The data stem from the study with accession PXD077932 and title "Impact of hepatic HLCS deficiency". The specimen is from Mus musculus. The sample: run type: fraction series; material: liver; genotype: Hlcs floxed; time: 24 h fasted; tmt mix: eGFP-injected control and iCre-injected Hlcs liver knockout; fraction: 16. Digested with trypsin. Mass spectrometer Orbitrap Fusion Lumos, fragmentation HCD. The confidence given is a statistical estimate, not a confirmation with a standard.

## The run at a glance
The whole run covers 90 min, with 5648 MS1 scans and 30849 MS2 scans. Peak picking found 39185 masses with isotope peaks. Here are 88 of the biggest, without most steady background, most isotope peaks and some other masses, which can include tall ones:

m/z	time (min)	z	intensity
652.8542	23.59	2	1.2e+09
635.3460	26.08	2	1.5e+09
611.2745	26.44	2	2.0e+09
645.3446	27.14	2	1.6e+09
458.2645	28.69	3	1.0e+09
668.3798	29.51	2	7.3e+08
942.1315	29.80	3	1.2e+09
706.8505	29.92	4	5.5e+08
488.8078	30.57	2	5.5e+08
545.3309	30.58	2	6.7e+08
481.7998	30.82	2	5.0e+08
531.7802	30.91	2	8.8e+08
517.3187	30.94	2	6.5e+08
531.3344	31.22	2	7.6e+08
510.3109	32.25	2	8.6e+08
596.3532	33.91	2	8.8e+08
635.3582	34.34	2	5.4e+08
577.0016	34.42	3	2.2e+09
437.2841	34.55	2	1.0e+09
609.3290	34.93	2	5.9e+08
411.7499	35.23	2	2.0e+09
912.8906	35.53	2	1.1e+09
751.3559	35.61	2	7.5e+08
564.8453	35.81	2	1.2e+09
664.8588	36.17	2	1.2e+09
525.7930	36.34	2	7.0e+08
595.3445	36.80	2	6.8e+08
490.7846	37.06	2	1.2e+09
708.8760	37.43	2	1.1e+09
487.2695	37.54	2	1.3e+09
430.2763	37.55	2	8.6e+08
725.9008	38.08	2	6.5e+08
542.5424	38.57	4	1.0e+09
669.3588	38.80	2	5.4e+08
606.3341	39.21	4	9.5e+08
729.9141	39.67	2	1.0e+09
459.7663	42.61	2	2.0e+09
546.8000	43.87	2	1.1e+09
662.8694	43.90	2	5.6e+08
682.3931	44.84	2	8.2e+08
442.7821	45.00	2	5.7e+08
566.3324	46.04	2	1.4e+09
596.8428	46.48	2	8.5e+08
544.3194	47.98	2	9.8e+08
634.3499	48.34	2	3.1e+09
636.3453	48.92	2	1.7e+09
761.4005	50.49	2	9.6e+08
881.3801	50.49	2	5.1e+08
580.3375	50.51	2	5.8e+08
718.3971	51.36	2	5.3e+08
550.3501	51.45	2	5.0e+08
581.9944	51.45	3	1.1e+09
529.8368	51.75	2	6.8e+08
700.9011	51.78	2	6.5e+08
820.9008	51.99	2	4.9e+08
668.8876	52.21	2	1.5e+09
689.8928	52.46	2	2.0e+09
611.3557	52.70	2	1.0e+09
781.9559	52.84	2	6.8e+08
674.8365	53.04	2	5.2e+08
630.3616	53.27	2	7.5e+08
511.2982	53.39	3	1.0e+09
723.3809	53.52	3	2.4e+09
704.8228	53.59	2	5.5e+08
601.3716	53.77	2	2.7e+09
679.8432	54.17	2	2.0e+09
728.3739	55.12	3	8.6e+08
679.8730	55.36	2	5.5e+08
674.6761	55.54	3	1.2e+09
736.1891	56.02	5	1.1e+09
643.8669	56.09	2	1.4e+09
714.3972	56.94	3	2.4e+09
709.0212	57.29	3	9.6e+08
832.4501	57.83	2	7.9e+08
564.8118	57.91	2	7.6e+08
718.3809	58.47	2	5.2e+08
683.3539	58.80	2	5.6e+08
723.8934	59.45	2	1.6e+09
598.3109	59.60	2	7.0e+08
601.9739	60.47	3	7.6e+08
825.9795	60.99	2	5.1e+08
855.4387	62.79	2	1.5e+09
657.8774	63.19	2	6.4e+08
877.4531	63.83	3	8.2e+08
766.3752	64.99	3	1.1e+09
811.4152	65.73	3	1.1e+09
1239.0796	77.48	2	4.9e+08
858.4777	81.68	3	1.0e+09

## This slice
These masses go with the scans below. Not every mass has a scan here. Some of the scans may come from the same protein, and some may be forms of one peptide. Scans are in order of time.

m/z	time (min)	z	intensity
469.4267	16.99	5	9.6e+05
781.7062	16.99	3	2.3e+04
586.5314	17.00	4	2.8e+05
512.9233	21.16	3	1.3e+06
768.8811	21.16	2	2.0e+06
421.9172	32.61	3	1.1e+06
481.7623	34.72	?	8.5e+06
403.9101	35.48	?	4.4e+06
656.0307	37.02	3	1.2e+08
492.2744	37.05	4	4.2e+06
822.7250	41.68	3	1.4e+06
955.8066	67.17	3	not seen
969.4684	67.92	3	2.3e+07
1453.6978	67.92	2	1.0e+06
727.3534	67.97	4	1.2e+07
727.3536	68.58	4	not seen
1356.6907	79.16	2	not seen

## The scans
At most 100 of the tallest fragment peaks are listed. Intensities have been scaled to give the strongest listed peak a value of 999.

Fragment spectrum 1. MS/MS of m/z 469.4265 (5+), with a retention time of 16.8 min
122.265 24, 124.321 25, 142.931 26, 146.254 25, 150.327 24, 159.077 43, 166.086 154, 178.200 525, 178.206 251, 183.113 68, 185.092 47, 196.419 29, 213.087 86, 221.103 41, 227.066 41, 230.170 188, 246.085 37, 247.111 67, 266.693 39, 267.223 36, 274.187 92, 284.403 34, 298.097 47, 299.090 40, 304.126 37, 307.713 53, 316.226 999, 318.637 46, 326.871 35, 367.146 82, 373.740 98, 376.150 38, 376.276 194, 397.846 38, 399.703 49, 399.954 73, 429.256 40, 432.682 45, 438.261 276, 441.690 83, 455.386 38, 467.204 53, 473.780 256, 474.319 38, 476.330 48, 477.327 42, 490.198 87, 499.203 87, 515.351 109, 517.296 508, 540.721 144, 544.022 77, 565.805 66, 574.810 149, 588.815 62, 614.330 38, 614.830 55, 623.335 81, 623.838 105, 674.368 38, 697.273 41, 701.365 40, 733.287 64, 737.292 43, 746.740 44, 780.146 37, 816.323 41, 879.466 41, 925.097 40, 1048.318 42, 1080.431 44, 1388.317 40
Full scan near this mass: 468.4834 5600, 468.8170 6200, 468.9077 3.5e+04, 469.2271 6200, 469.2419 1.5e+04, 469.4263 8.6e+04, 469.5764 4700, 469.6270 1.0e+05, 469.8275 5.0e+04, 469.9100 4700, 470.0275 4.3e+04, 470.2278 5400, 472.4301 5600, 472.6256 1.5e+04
Rank 1: VM[+15.9949]HTQC[+57.0215]HSTPDSAEDVRK[+229.1629] (prob. 98%)
Ion assignments:
* 159.077 = internal-SA
* 183.113 = b2-CH4SO
* 185.092 = internal-PD-CO
* 213.087 = internal-PD
* 230.170 = intact tag
* 247.111 = b2
* 266.693 = y2(2+)
* 298.097 = internal-C[+57.0215]H
* 304.126 = b7(3+)
* 307.713 = y3-NH3(2+)
* 316.226 = y3(2+)
* 373.740 = y4(2+)
* 376.276 = y1
* 429.256 = y5-H2O(2+)
* 438.261 = y5(2+)
* 467.204 = b4-H2O
* 473.780 = y6(2+)
* 499.203 = b8(2+)
* 515.351 = y2-NH3
* 517.296 = y7(2+)
* 540.721 = b9-H2O(2+)
* 565.805 = y8-H2O(2+)
* 574.810 = y8(2+)
* 614.330 = y9-H2O(2+)
* 614.830 = y9-H2O(2+) M+1
* 623.335 = y9(2+)
* 623.838 = y9(2+) M+1
* 1080.431 = b9-H2O

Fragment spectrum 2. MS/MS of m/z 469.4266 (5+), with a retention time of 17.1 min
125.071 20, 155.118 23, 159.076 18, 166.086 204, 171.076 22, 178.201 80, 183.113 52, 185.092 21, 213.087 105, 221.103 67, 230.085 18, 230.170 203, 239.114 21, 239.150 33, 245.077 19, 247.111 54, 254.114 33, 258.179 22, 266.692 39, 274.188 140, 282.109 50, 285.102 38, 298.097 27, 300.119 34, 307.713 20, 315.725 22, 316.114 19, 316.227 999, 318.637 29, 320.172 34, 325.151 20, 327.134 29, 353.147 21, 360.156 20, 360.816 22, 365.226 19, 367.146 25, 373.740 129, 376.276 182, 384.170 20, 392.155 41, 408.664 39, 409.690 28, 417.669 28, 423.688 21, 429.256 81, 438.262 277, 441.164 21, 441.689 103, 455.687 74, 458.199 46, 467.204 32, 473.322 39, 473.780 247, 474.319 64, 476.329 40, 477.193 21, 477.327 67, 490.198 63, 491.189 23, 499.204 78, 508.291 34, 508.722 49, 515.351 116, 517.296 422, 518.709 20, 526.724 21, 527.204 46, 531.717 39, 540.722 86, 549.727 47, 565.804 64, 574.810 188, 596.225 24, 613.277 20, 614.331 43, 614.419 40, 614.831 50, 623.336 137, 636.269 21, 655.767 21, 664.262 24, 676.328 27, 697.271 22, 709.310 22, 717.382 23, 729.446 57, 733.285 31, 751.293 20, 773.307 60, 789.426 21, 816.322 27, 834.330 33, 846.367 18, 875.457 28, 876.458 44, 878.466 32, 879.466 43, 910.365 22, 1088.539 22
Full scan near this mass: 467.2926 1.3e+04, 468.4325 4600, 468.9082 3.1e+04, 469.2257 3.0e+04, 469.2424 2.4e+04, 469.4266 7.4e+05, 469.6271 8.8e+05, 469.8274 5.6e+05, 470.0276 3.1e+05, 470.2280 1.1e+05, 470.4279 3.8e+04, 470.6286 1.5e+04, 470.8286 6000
Same precursor as scan 1 and at about the same time. The peaks in common include that scan's y2(2+), y3(2+), y4(2+), y5(2+), y6(2+), y7(2+), y8(2+) and y9(2+).
Rank 1: VM[+15.9949]HTQC[+57.0215]HSTPDSAEDVRK[+229.1629] (prob. 99%)
Ion assignments:
* 159.076 = internal-SA
* 183.113 = b2-CH4SO
* 185.092 = internal-PD-CO
* 213.087 = internal-PD
* 221.103 = internal-HT-H2O
* 230.170 = intact tag
* 239.114 = internal-HT
* 245.077 = internal-ED
* 247.111 = b2
* 258.179 = y2-NH3(2+)
* 266.692 = y2(2+)
* 282.109 = internal-PDS-H2O
* 285.102 = internal-M[+15.9949]H
* 298.097 = internal-C[+57.0215]H
* 300.119 = internal-PDS
* 307.713 = y3-NH3(2+)
* 316.114 = internal-AED
* 316.227 = y3(2+)
* 320.172 = b3-CH4SO
* 365.226 = y4-NH3(2+)
* 373.740 = y4(2+)
* 376.276 = y1
* 384.170 = b3
* 429.256 = y5-H2O(2+)
* 438.262 = y5(2+)
* 455.687 = b7(2+)
* 467.204 = b4-H2O
* 473.780 = y6(2+)
* 490.198 = b13(3+)
* 499.204 = b8(2+)
* 508.291 = y7-H2O(2+)
* 515.351 = y2-NH3
* 517.296 = y7(2+)
* 527.204 = internal-HTQC[+57.0215]
* 540.722 = b9-H2O(2+)
* 549.727 = b9(2+)
* 565.804 = y8-H2O(2+)
* 574.810 = y8(2+)
* 613.277 = b5
* 614.331 = y9-H2O(2+)
* 614.419 = y3-NH3
* 614.831 = y9-H2O(2+) M+1
* 623.336 = y9(2+)
* 655.767 = b11(2+)
* 709.310 = b6-CH4SO
* 717.382 = y11(2+)
* 729.446 = y4-NH3
* 773.307 = b6
* 846.367 = b7-CH4SO
* 910.365 = b7

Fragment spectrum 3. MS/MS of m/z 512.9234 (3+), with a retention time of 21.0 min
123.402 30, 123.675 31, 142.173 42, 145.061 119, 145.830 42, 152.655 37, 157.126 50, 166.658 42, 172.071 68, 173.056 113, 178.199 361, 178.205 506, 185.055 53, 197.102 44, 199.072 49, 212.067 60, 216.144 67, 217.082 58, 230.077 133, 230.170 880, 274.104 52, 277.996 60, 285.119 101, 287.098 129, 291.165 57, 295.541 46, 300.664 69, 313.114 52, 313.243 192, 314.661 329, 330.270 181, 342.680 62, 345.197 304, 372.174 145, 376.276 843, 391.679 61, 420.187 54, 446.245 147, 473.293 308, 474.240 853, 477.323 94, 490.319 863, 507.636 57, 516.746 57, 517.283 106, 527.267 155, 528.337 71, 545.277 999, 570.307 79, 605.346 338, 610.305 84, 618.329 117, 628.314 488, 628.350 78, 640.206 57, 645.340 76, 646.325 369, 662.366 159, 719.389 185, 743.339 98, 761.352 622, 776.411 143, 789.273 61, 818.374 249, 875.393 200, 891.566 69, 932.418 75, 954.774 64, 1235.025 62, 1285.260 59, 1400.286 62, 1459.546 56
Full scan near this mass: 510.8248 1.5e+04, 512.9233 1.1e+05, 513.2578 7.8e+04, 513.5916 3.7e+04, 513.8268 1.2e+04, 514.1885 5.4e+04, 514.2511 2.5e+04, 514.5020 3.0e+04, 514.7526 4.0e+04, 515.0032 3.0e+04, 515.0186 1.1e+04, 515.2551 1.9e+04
Rank 1: [+229.1629]-DEATDGGGDNK[+229.1629] (prob. 99%)
Ion assignments:
* 145.061 = internal-DG-CO
* 172.071 = internal-GGG
* 173.056 = internal-DG
* 199.072 = internal-TD-H2O
* 217.082 = internal-TD
* 230.077 = internal-DN
* 230.170 = intact tag
* 274.104 = internal-TDG
* 287.098 = internal-GDN
* 345.197 = b1
* 376.276 = y1
* 446.245 = a2
* 473.293 = y2-NH3
* 474.240 = b2
* 490.319 = y2
* 517.283 = a3
* 527.267 = b3-H2O
* 545.277 = b3
* 605.346 = y3
* 618.329 = a4
* 628.314 = b4-H2O
* 645.340 = y4-NH3
* 646.325 = b4
* 662.366 = y4
* 719.389 = y5
* 743.339 = b5-H2O
* 761.352 = b5
* 776.411 = y6
* 818.374 = b6
* 875.393 = b7
* 932.418 = b8

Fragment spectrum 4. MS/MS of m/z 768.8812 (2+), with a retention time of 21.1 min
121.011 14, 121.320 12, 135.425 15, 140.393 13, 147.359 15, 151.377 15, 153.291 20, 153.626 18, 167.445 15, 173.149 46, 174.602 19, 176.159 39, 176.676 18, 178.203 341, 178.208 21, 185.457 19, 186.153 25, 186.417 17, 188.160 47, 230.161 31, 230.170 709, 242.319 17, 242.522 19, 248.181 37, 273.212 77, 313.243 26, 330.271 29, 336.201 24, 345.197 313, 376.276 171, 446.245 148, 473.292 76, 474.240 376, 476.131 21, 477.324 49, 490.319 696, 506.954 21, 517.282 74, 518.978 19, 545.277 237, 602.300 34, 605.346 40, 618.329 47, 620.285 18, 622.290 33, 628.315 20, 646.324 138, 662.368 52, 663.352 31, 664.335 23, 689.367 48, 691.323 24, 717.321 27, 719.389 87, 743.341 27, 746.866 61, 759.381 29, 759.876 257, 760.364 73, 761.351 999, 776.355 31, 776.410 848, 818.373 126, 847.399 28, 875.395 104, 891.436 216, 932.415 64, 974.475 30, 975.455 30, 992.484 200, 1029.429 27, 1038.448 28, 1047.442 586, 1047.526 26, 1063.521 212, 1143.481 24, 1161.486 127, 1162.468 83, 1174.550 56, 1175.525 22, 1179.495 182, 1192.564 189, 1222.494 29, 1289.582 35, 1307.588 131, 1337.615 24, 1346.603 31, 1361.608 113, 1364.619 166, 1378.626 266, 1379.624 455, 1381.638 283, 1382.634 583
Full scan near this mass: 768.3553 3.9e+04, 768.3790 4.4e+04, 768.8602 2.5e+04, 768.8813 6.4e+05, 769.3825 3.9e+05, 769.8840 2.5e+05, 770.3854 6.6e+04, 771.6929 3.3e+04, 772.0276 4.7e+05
Same neutral mass as scan 3, at another charge and at about the same time. Shared peaks include scan 3's b7, b8, y1, y2, y3, y4, y5 and y6.
Rank 1: [+229.1629]-DEATDGGGDNK[+229.1629] (prob. 99%)
Ion assignments:
* 230.170 = intact tag
* 345.197 = b1
* 376.276 = y1
* 446.245 = a2
* 473.292 = y2-NH3
* 474.240 = b2
* 490.319 = y2
* 517.282 = a3
* 545.277 = b3
* 605.346 = y3
* 618.329 = a4
* 628.315 = b4-H2O
* 646.324 = b4
* 662.368 = y4
* 719.389 = y5
* 743.341 = b5-H2O
* 759.381 = y6-NH3
* 759.876 = precursor-H2O(2+)
* 760.364 = precursor-NH3(2+)
* 761.351 = b5
* 776.410 = y6
* 818.373 = b6
* 847.399 = a7
* 875.395 = b7
* 891.436 = y7
* 932.415 = b8
* 974.475 = y8-H2O
* 975.455 = y8-NH3
* 992.484 = y8
* 1029.429 = b9-H2O
* 1047.442 = b9
* 1063.521 = y9
* 1143.481 = b10-H2O
* 1161.486 = b10
* 1174.550 = y10-H2O
* 1192.564 = y10

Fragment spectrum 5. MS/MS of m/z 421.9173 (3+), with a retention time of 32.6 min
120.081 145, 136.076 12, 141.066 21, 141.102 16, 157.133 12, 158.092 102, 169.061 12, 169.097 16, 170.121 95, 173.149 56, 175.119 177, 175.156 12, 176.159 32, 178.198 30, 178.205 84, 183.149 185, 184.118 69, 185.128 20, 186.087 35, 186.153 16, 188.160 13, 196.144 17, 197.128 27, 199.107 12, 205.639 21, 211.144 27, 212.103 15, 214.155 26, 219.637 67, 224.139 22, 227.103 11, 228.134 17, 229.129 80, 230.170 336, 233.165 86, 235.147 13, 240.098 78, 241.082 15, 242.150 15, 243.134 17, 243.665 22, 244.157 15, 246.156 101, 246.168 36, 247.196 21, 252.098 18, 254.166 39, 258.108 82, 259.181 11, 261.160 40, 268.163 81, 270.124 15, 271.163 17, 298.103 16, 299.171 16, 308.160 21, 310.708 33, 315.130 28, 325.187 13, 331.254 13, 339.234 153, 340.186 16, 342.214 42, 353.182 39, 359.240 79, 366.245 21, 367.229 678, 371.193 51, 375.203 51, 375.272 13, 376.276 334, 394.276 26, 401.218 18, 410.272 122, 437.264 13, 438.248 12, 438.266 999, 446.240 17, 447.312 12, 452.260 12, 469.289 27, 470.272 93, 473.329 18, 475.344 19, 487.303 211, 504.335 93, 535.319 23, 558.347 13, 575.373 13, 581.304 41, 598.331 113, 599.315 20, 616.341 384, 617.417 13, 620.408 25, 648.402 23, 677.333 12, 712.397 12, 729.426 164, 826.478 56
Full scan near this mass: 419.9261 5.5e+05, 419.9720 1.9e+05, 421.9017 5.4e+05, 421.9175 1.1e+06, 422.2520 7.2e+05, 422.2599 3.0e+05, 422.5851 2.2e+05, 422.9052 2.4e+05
Rank 1: [+229.1629]-HAPIEQLAR (prob. 99%)
Ion assignments:
* 141.102 = internal-AP-CO
* 157.133 = internal-LA-CO
* 158.092 = y1-NH3
* 169.097 = internal-AP
* 175.119 = y1
* 183.149 = internal-PI-CO
* 184.118 = b1(2+)
* 185.128 = internal-LA
* 211.144 = internal-PI
* 214.155 = internal-QL-CO
* 219.637 = b2(2+)
* 229.129 = y2-NH3
* 230.170 = intact tag
* 240.098 = internal-EQ-H2O
* 242.150 = internal-QL
* 243.134 = internal-IE
* 246.156 = y2
* 258.108 = internal-EQ
* 268.163 = b3(2+)
* 339.234 = a1
* 340.186 = internal-PIE
* 342.214 = y3-NH3
* 353.182 = internal-IEQ-H2O
* 359.240 = y3
* 367.229 = b1
* 371.193 = internal-IEQ
* 410.272 = a2
* 438.266 = b2
* 469.289 = y4-H2O
* 470.272 = y4-NH3
* 487.303 = y4
* 535.319 = b3
* 598.331 = y5-H2O
* 599.315 = y5-NH3
* 616.341 = y5
* 620.408 = a4
* 648.402 = b4
* 712.397 = y6-NH3
* 729.426 = y6
* 826.478 = y7

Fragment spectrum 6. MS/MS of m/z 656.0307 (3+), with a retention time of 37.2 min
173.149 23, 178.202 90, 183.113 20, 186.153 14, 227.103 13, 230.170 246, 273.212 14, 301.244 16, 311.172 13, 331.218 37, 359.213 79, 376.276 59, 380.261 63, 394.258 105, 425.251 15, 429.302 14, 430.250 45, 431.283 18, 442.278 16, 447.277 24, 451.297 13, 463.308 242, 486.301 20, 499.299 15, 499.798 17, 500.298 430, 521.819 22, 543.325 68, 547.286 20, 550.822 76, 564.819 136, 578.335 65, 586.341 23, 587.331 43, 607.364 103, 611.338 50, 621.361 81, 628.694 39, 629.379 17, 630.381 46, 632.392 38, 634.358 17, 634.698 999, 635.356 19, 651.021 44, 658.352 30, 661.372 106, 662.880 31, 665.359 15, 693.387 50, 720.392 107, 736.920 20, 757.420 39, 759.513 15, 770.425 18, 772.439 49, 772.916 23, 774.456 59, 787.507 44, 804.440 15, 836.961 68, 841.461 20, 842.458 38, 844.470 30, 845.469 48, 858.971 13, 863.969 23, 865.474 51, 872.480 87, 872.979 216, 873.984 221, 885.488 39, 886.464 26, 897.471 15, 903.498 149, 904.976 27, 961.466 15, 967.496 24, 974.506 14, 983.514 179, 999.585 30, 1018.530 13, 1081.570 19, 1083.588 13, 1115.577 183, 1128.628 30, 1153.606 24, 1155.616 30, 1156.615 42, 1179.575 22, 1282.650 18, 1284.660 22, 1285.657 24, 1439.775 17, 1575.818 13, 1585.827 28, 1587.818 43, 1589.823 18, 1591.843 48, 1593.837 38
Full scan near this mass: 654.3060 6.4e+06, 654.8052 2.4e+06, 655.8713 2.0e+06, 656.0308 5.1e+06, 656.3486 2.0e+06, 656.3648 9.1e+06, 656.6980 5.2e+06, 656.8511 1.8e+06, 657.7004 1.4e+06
Rank 1: [+229.1629]-EAK[+229.1629]PDELM[+15.9949]DSK[+229.1629] (prob. 99%)
Ion assignments:
* 230.170 = intact tag
* 331.218 = a1
* 359.213 = b1
* 376.276 = y1
* 394.258 = b3(2+)
* 430.250 = b2
* 463.308 = y2
* 500.298 = b5(2+)
* 564.819 = b6(2+)
* 578.335 = y3
* 621.361 = b7(2+)
* 634.698 = precursor-CH4SO(3+)
* 661.372 = y4-CH4SO
* 759.513 = a3
* 772.439 = y10-CH4SO(2+)
* 774.456 = y5-CH4SO
* 787.507 = b3
* 804.440 = y10(2+)
* 903.498 = y6-CH4SO
* 967.496 = y6
* 999.585 = b5
* 1018.530 = y7-CH4SO
* 1115.577 = y8-CH4SO
* 1128.628 = b6
* 1179.575 = y8
* 1439.775 = b9-CH4SO

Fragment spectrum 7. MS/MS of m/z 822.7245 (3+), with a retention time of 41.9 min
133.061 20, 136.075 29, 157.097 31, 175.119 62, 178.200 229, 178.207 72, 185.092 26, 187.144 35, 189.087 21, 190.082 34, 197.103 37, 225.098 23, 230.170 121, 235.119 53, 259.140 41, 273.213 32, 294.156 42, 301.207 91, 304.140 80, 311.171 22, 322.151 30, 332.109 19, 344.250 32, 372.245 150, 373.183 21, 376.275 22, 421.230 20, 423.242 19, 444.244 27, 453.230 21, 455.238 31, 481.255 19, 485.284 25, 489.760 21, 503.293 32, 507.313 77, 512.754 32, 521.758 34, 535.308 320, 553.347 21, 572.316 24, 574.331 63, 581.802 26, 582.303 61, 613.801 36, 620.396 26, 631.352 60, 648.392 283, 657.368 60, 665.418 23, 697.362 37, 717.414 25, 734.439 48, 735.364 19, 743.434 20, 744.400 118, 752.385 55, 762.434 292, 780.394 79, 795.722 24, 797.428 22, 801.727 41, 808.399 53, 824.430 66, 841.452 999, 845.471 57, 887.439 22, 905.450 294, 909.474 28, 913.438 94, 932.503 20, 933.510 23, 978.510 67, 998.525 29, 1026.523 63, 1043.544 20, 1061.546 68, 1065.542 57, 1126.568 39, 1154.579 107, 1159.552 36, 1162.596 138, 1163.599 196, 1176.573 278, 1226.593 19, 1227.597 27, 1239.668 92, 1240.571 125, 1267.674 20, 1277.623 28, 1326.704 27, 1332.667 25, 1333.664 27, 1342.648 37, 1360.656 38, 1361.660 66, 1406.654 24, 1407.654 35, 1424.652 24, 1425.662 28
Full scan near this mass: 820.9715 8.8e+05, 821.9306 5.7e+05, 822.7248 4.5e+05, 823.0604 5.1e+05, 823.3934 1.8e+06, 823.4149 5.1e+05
Rank 1: [+229.1629]-AAYLNM[+15.9949]SEDPSHPSM[+15.9949]ALNTR (prob. 99%)
Ion assignments:
* 136.075 = immonium Y
* 175.119 = y1
* 230.170 = intact tag
* 259.140 = y2-NH3
* 273.213 = a1
* 301.207 = b1
* 304.140 = internal-PSH-H2O
* 322.151 = internal-PSH
* 332.109 = internal-SED
* 344.250 = a2
* 372.245 = b2
* 373.183 = y3-NH3
* 421.230 = y8-CH4SO(2+)
* 453.230 = y8(2+)
* 485.284 = y4-H2O
* 489.760 = y9-CH4SO(2+)
* 503.293 = y4
* 507.313 = a3
* 512.754 = y9-H2O(2+)
* 521.758 = y9(2+)
* 535.308 = b3
* 574.331 = y5
* 581.802 = y11-CH4SO(2+)
* 613.801 = y11(2+)
* 620.396 = a4
* 648.392 = b4
* 657.368 = y6-CH4SO
* 734.439 = a5
* 744.400 = y7-CH4SO
* 762.434 = b5
* 808.399 = y7
* 841.452 = y8-CH4SO
* 845.471 = b6-CH4SO
* 887.439 = y8-H2O
* 905.450 = y8
* 909.474 = b6
* 932.503 = b7-CH4SO
* 933.510 = b7-CH4SO M+1
* 978.510 = y9-CH4SO
* 1061.546 = b8-CH4SO
* 1065.542 = y10-CH4SO
* 1162.596 = y11-CH4SO
* 1163.599 = y11-CH4SO M+1
* 1176.573 = b9-CH4SO
* 1226.593 = y11
* 1227.597 = y11 M+1
* 1240.571 = b9
* 1277.623 = y12-CH4SO
* 1360.656 = b11-CH4SO
* 1406.654 = b11-H2O
* 1407.654 = b11-H2O M+1
* 1424.652 = b11
* 1425.662 = b11 M+1

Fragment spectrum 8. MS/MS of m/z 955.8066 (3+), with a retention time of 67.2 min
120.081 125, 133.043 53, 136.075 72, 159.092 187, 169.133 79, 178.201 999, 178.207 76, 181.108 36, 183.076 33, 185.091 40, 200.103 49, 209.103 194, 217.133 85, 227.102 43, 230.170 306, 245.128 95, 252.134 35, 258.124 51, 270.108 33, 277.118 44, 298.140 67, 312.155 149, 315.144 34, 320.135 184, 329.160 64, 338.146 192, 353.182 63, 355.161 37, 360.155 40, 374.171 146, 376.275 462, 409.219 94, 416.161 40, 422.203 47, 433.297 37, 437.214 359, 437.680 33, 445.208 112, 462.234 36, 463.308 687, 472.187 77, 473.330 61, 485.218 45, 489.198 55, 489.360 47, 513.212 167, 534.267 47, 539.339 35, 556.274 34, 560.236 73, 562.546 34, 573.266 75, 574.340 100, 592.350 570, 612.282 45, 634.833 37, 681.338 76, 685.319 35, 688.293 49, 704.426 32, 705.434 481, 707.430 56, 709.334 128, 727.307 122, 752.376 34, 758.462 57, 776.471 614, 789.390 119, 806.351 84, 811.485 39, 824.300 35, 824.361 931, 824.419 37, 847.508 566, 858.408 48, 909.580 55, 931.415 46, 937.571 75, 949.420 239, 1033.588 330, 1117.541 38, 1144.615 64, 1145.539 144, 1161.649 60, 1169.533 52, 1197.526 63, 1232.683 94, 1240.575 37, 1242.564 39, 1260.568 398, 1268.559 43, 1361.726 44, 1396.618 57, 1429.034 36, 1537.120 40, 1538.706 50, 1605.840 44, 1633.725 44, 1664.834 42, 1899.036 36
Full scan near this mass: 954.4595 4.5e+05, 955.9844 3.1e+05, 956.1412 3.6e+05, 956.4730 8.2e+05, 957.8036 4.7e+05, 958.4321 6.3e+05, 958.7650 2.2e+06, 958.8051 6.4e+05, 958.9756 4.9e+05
Rank 1: HAEVPPGTC[+57.0215]PVDPFEAQWAALESK[+229.1629] (prob. 99%)
Ion assignments:
* 120.081 = immonium F
* 133.043 = immonium C(cam)
* 159.092 = immonium W
* 181.108 = a2
* 200.103 = internal-AQ
* 209.103 = b2
* 217.133 = internal-PF-CO
* 230.170 = intact tag
* 245.128 = internal-PF
* 252.134 = internal-PPG
* 258.124 = internal-WA
* 277.118 = internal-FE
* 312.155 = internal-PVD
* 315.144 = internal-QW
* 320.135 = b3-H2O
* 329.160 = internal-WAA
* 338.146 = b3
* 353.182 = internal-PPGT
* 360.155 = internal-DPF
* 374.171 = internal-PFE
* 376.275 = y1
* 409.219 = a4
* 416.161 = internal-PGTC[+57.0215]
* 437.214 = b4
* 445.208 = internal-PFEA
* 463.308 = y2
* 472.187 = internal-C[+57.0215]PVD
* 489.198 = internal-DPFE
* 513.212 = internal-PPGTC[+57.0215]
* 534.267 = b5
* 556.274 = internal-PVDPF
* 573.266 = internal-PFEAQ
* 574.340 = y3-H2O
* 592.350 = y3
* 612.282 = internal-PGTC[+57.0215]PV
* 685.319 = internal-PVDPFE
* 705.434 = y4
* 758.462 = y5-H2O
* 776.471 = y5
* 789.390 = b8
* 847.508 = y6
* 931.415 = b9-H2O
* 949.420 = b9
* 1033.588 = y7
* 1117.541 = a11
* 1144.615 = y8-NH3
* 1145.539 = b11
* 1161.649 = y8
* 1232.683 = y9
* 1242.564 = b12-H2O
* 1260.568 = b12
* 1361.726 = y10
* 1605.840 = y12
* 1633.725 = b15

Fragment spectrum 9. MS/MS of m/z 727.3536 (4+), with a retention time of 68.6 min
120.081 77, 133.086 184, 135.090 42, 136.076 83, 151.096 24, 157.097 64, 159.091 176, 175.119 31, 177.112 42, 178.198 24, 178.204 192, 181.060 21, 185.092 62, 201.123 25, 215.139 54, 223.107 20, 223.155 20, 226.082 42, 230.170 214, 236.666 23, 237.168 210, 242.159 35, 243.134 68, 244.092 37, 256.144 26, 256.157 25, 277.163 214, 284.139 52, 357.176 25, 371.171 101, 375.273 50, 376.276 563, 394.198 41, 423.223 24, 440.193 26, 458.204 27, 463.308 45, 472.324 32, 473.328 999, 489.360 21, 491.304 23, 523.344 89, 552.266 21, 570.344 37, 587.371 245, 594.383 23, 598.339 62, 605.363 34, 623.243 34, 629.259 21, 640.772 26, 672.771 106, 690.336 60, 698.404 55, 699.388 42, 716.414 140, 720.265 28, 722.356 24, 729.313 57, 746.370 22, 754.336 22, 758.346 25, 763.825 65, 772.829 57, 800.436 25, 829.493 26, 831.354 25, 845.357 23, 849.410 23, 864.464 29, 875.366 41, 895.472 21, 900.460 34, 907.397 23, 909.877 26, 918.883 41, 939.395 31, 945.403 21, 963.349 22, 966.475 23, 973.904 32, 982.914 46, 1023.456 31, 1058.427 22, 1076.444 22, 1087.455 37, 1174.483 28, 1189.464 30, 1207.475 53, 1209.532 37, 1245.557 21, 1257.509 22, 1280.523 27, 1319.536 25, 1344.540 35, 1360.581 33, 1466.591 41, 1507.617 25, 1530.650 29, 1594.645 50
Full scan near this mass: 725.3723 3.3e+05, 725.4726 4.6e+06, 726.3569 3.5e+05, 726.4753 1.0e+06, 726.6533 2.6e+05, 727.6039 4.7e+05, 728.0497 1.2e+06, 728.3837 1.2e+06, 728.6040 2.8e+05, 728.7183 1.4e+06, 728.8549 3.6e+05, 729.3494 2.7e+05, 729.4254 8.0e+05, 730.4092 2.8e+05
Rank 1: SPWSM[+15.9949]DENLMHISYEAGILENPK[+229.1629] (prob. 99%)
Ion assignments:
* 136.076 = immonium Y
* 157.097 = a2
* 159.091 = immonium W
* 185.092 = b2
* 201.123 = internal-IS
* 215.139 = internal-LE-CO
* 226.082 = internal-EN-H2O
* 230.170 = intact tag
* 237.168 = y2(2+)
* 243.134 = internal-LE
* 244.092 = internal-EN
* 256.144 = internal-PW-CO
* 284.139 = internal-PW
* 357.176 = internal-ENL
* 371.171 = b3
* 376.276 = y1
* 440.193 = b4-H2O
* 458.204 = b4
* 473.328 = y2
* 491.304 = y7-H2O(2+)
* 570.344 = y3-NH3
* 587.371 = y3
* 672.771 = b11(2+)
* 698.404 = y4-H2O
* 699.388 = y4-NH3
* 716.414 = y4
* 720.265 = b6
* 729.313 = b12(2+)
* 763.825 = b13-H2O(2+)
* 772.829 = b13(2+)
* 829.493 = y5
* 845.357 = b14-H2O(2+)
* 909.877 = b15-H2O(2+)
* 918.883 = b15(2+)
* 945.403 = b16-H2O(2+)
* 963.349 = b8
* 973.904 = b17-H2O(2+)
* 982.914 = b17(2+)
* 1058.427 = b9-H2O
* 1076.444 = b9
* 1189.464 = b10-H2O
* 1207.475 = b10
* 1344.540 = b11

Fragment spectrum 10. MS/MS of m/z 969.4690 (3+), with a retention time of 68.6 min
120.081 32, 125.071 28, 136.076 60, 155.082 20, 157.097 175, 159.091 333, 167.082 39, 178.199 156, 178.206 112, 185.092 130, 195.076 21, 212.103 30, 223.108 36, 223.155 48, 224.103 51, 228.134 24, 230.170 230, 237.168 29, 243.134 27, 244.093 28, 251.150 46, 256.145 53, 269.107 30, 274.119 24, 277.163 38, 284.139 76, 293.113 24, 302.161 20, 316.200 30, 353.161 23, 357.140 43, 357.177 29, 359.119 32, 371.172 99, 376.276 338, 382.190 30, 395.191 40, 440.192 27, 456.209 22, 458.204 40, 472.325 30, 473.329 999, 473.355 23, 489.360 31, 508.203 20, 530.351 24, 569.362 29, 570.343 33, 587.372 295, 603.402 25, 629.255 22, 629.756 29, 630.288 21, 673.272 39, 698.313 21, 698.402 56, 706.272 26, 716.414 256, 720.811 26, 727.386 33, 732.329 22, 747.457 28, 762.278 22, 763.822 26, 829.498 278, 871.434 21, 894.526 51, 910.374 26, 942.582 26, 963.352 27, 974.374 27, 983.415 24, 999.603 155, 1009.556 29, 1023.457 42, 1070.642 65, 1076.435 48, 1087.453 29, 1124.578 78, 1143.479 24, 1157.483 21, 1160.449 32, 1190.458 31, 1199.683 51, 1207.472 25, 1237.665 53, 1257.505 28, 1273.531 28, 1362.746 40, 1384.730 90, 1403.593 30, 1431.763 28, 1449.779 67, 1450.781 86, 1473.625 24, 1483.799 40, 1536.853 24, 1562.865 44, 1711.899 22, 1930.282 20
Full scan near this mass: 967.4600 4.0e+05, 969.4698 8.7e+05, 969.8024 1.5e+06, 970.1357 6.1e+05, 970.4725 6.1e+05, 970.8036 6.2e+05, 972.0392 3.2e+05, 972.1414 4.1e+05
The same neutral mass as scan 9, at another charge and at about the same time. Recurring here: that scan's b9, b10, y1, y2, y2(2+), y3, y4 and y5.
Rank 1: SPWSM[+15.9949]DENLMHISYEAGILENPK[+229.1629] (prob. 99%)
Ion assignments:
* 136.076 = immonium Y
* 157.097 = a2
* 159.091 = immonium W
* 167.082 = b2-H2O
* 185.092 = b2
* 212.103 = internal-NP
* 223.155 = internal-HI-CO
* 228.134 = internal-NL
* 230.170 = intact tag
* 237.168 = y2(2+)
* 243.134 = internal-LE
* 244.093 = internal-EN
* 251.150 = internal-HI
* 256.145 = internal-PW-CO
* 269.107 = internal-MH
* 274.119 = internal-WS
* 284.139 = internal-PW
* 293.113 = internal-YE
* 353.161 = b3-H2O
* 357.177 = internal-ENL
* 359.119 = internal-DEN
* 371.172 = b3
* 376.276 = y1
* 382.190 = internal-LMH
* 440.192 = b4-H2O
* 458.204 = b4
* 473.329 = y2
* 569.362 = y3-H2O
* 570.343 = y3-NH3
* 587.372 = y3
* 698.402 = y4-H2O
* 716.414 = y4
* 762.278 = internal-PWSM[+15.9949]DE
* 763.822 = b13-H2O(2+)
* 829.498 = y5
* 910.374 = b15-NH3(2+)
* 942.582 = y6
* 963.352 = b8
* 999.603 = y7
* 1070.642 = y8
* 1076.435 = b9
* 1143.479 = b10-CH4SO
* 1190.458 = b10-NH3
* 1199.683 = y9
* 1207.472 = b10
* 1362.746 = y10
* 1431.763 = y11-H2O
* 1449.779 = y11
* 1450.781 = y11 M+1
* 1562.865 = y12

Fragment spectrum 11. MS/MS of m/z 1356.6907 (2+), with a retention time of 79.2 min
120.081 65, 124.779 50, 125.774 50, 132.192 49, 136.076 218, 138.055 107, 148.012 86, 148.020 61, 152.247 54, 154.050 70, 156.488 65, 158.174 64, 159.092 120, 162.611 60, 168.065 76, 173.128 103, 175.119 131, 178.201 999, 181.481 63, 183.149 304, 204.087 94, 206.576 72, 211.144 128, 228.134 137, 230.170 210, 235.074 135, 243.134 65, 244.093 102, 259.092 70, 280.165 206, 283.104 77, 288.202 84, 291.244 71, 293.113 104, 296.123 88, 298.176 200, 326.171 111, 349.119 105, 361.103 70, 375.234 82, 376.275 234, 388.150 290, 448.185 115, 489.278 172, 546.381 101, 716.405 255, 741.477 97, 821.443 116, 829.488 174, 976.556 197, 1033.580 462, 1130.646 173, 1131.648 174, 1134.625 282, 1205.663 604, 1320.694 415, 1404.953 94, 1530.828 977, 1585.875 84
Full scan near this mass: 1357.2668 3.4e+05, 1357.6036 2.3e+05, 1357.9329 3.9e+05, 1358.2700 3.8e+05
Rank 1: [+229.1629]-M[+15.9949]NVQGDYEPIDATGFININSLR (prob. 90%)
Ion assignments:
* 120.081 = immonium F
* 136.076 = immonium Y
* 175.119 = y1
* 183.149 = internal-PI-CO
* 211.144 = internal-PI
* 228.134 = internal-VQ
* 230.170 = intact tag
* 288.202 = y2
* 293.113 = internal-YE
* 326.171 = internal-PID
* 375.234 = y3
* 489.278 = y4
* 716.405 = y6
* 829.488 = y7
* 976.556 = y8
* 1033.580 = y9
* 1134.625 = y10
* 1205.663 = y11
* 1320.694 = y12
* 1530.828 = y14

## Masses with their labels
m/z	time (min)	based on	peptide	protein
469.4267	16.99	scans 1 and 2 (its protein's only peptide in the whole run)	VM[+15.9949]HTQC[+57.0215]HSTPDSAEDVRK[+229.1629]	Ahsg (rests on one peptide)
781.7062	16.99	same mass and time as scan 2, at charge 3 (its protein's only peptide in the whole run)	VM[+15.9949]HTQC[+57.0215]HSTPDSAEDVRK[+229.1629]	Ahsg (rests on one peptide)
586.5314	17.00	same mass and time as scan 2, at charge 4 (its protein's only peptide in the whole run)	VM[+15.9949]HTQC[+57.0215]HSTPDSAEDVRK[+229.1629]	Ahsg (rests on one peptide)
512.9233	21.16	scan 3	[+229.1629]-DEATDGGGDNK[+229.1629]	Chd4
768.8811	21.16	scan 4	[+229.1629]-DEATDGGGDNK[+229.1629]	Chd4
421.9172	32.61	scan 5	[+229.1629]-HAPIEQLAR	Numb
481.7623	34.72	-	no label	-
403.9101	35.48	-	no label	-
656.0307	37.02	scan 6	[+229.1629]-EAK[+229.1629]PDELM[+15.9949]DSK[+229.1629]	Vapa
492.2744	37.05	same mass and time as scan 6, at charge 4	[+229.1629]-EAK[+229.1629]PDELM[+15.9949]DSK[+229.1629]	Vapa
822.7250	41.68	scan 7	[+229.1629]-AAYLNM[+15.9949]SEDPSHPSM[+15.9949]ALNTR	Chd4
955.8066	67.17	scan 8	HAEVPPGTC[+57.0215]PVDPFEAQWAALESK[+229.1629]	Numb
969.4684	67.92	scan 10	SPWSM[+15.9949]DENLMHISYEAGILENPK[+229.1629]	Ass1
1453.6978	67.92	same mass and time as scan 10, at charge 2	SPWSM[+15.9949]DENLMHISYEAGILENPK[+229.1629]	Ass1
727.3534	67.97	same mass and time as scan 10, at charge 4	SPWSM[+15.9949]DENLMHISYEAGILENPK[+229.1629]	Ass1
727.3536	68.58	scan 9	SPWSM[+15.9949]DENLMHISYEAGILENPK[+229.1629]	Ass1
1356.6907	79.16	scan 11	[+229.1629]-M[+15.9949]NVQGDYEPIDATGFININSLR	Ass1

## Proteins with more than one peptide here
- Scans 3, 4 and 7: 2 peptides of Chromodomain-helicase-DNA-binding protein 4 (Chd4, Q6PDQ2). These scans cover residues 1222-1232 and 1805-1824 of its 1915 residues.
- Scans 5 and 8: 2 peptides of Protein numb homolog (Numb, Q9QZS3). These scans cover residues 265-273 and 605-628 of its 653 residues.
- Scans 9, 10 and 11: 2 peptides of Argininosuccinate synthase (Ass1, P16460). These scans cover residues 177-199 and 377-398 of its 412 residues.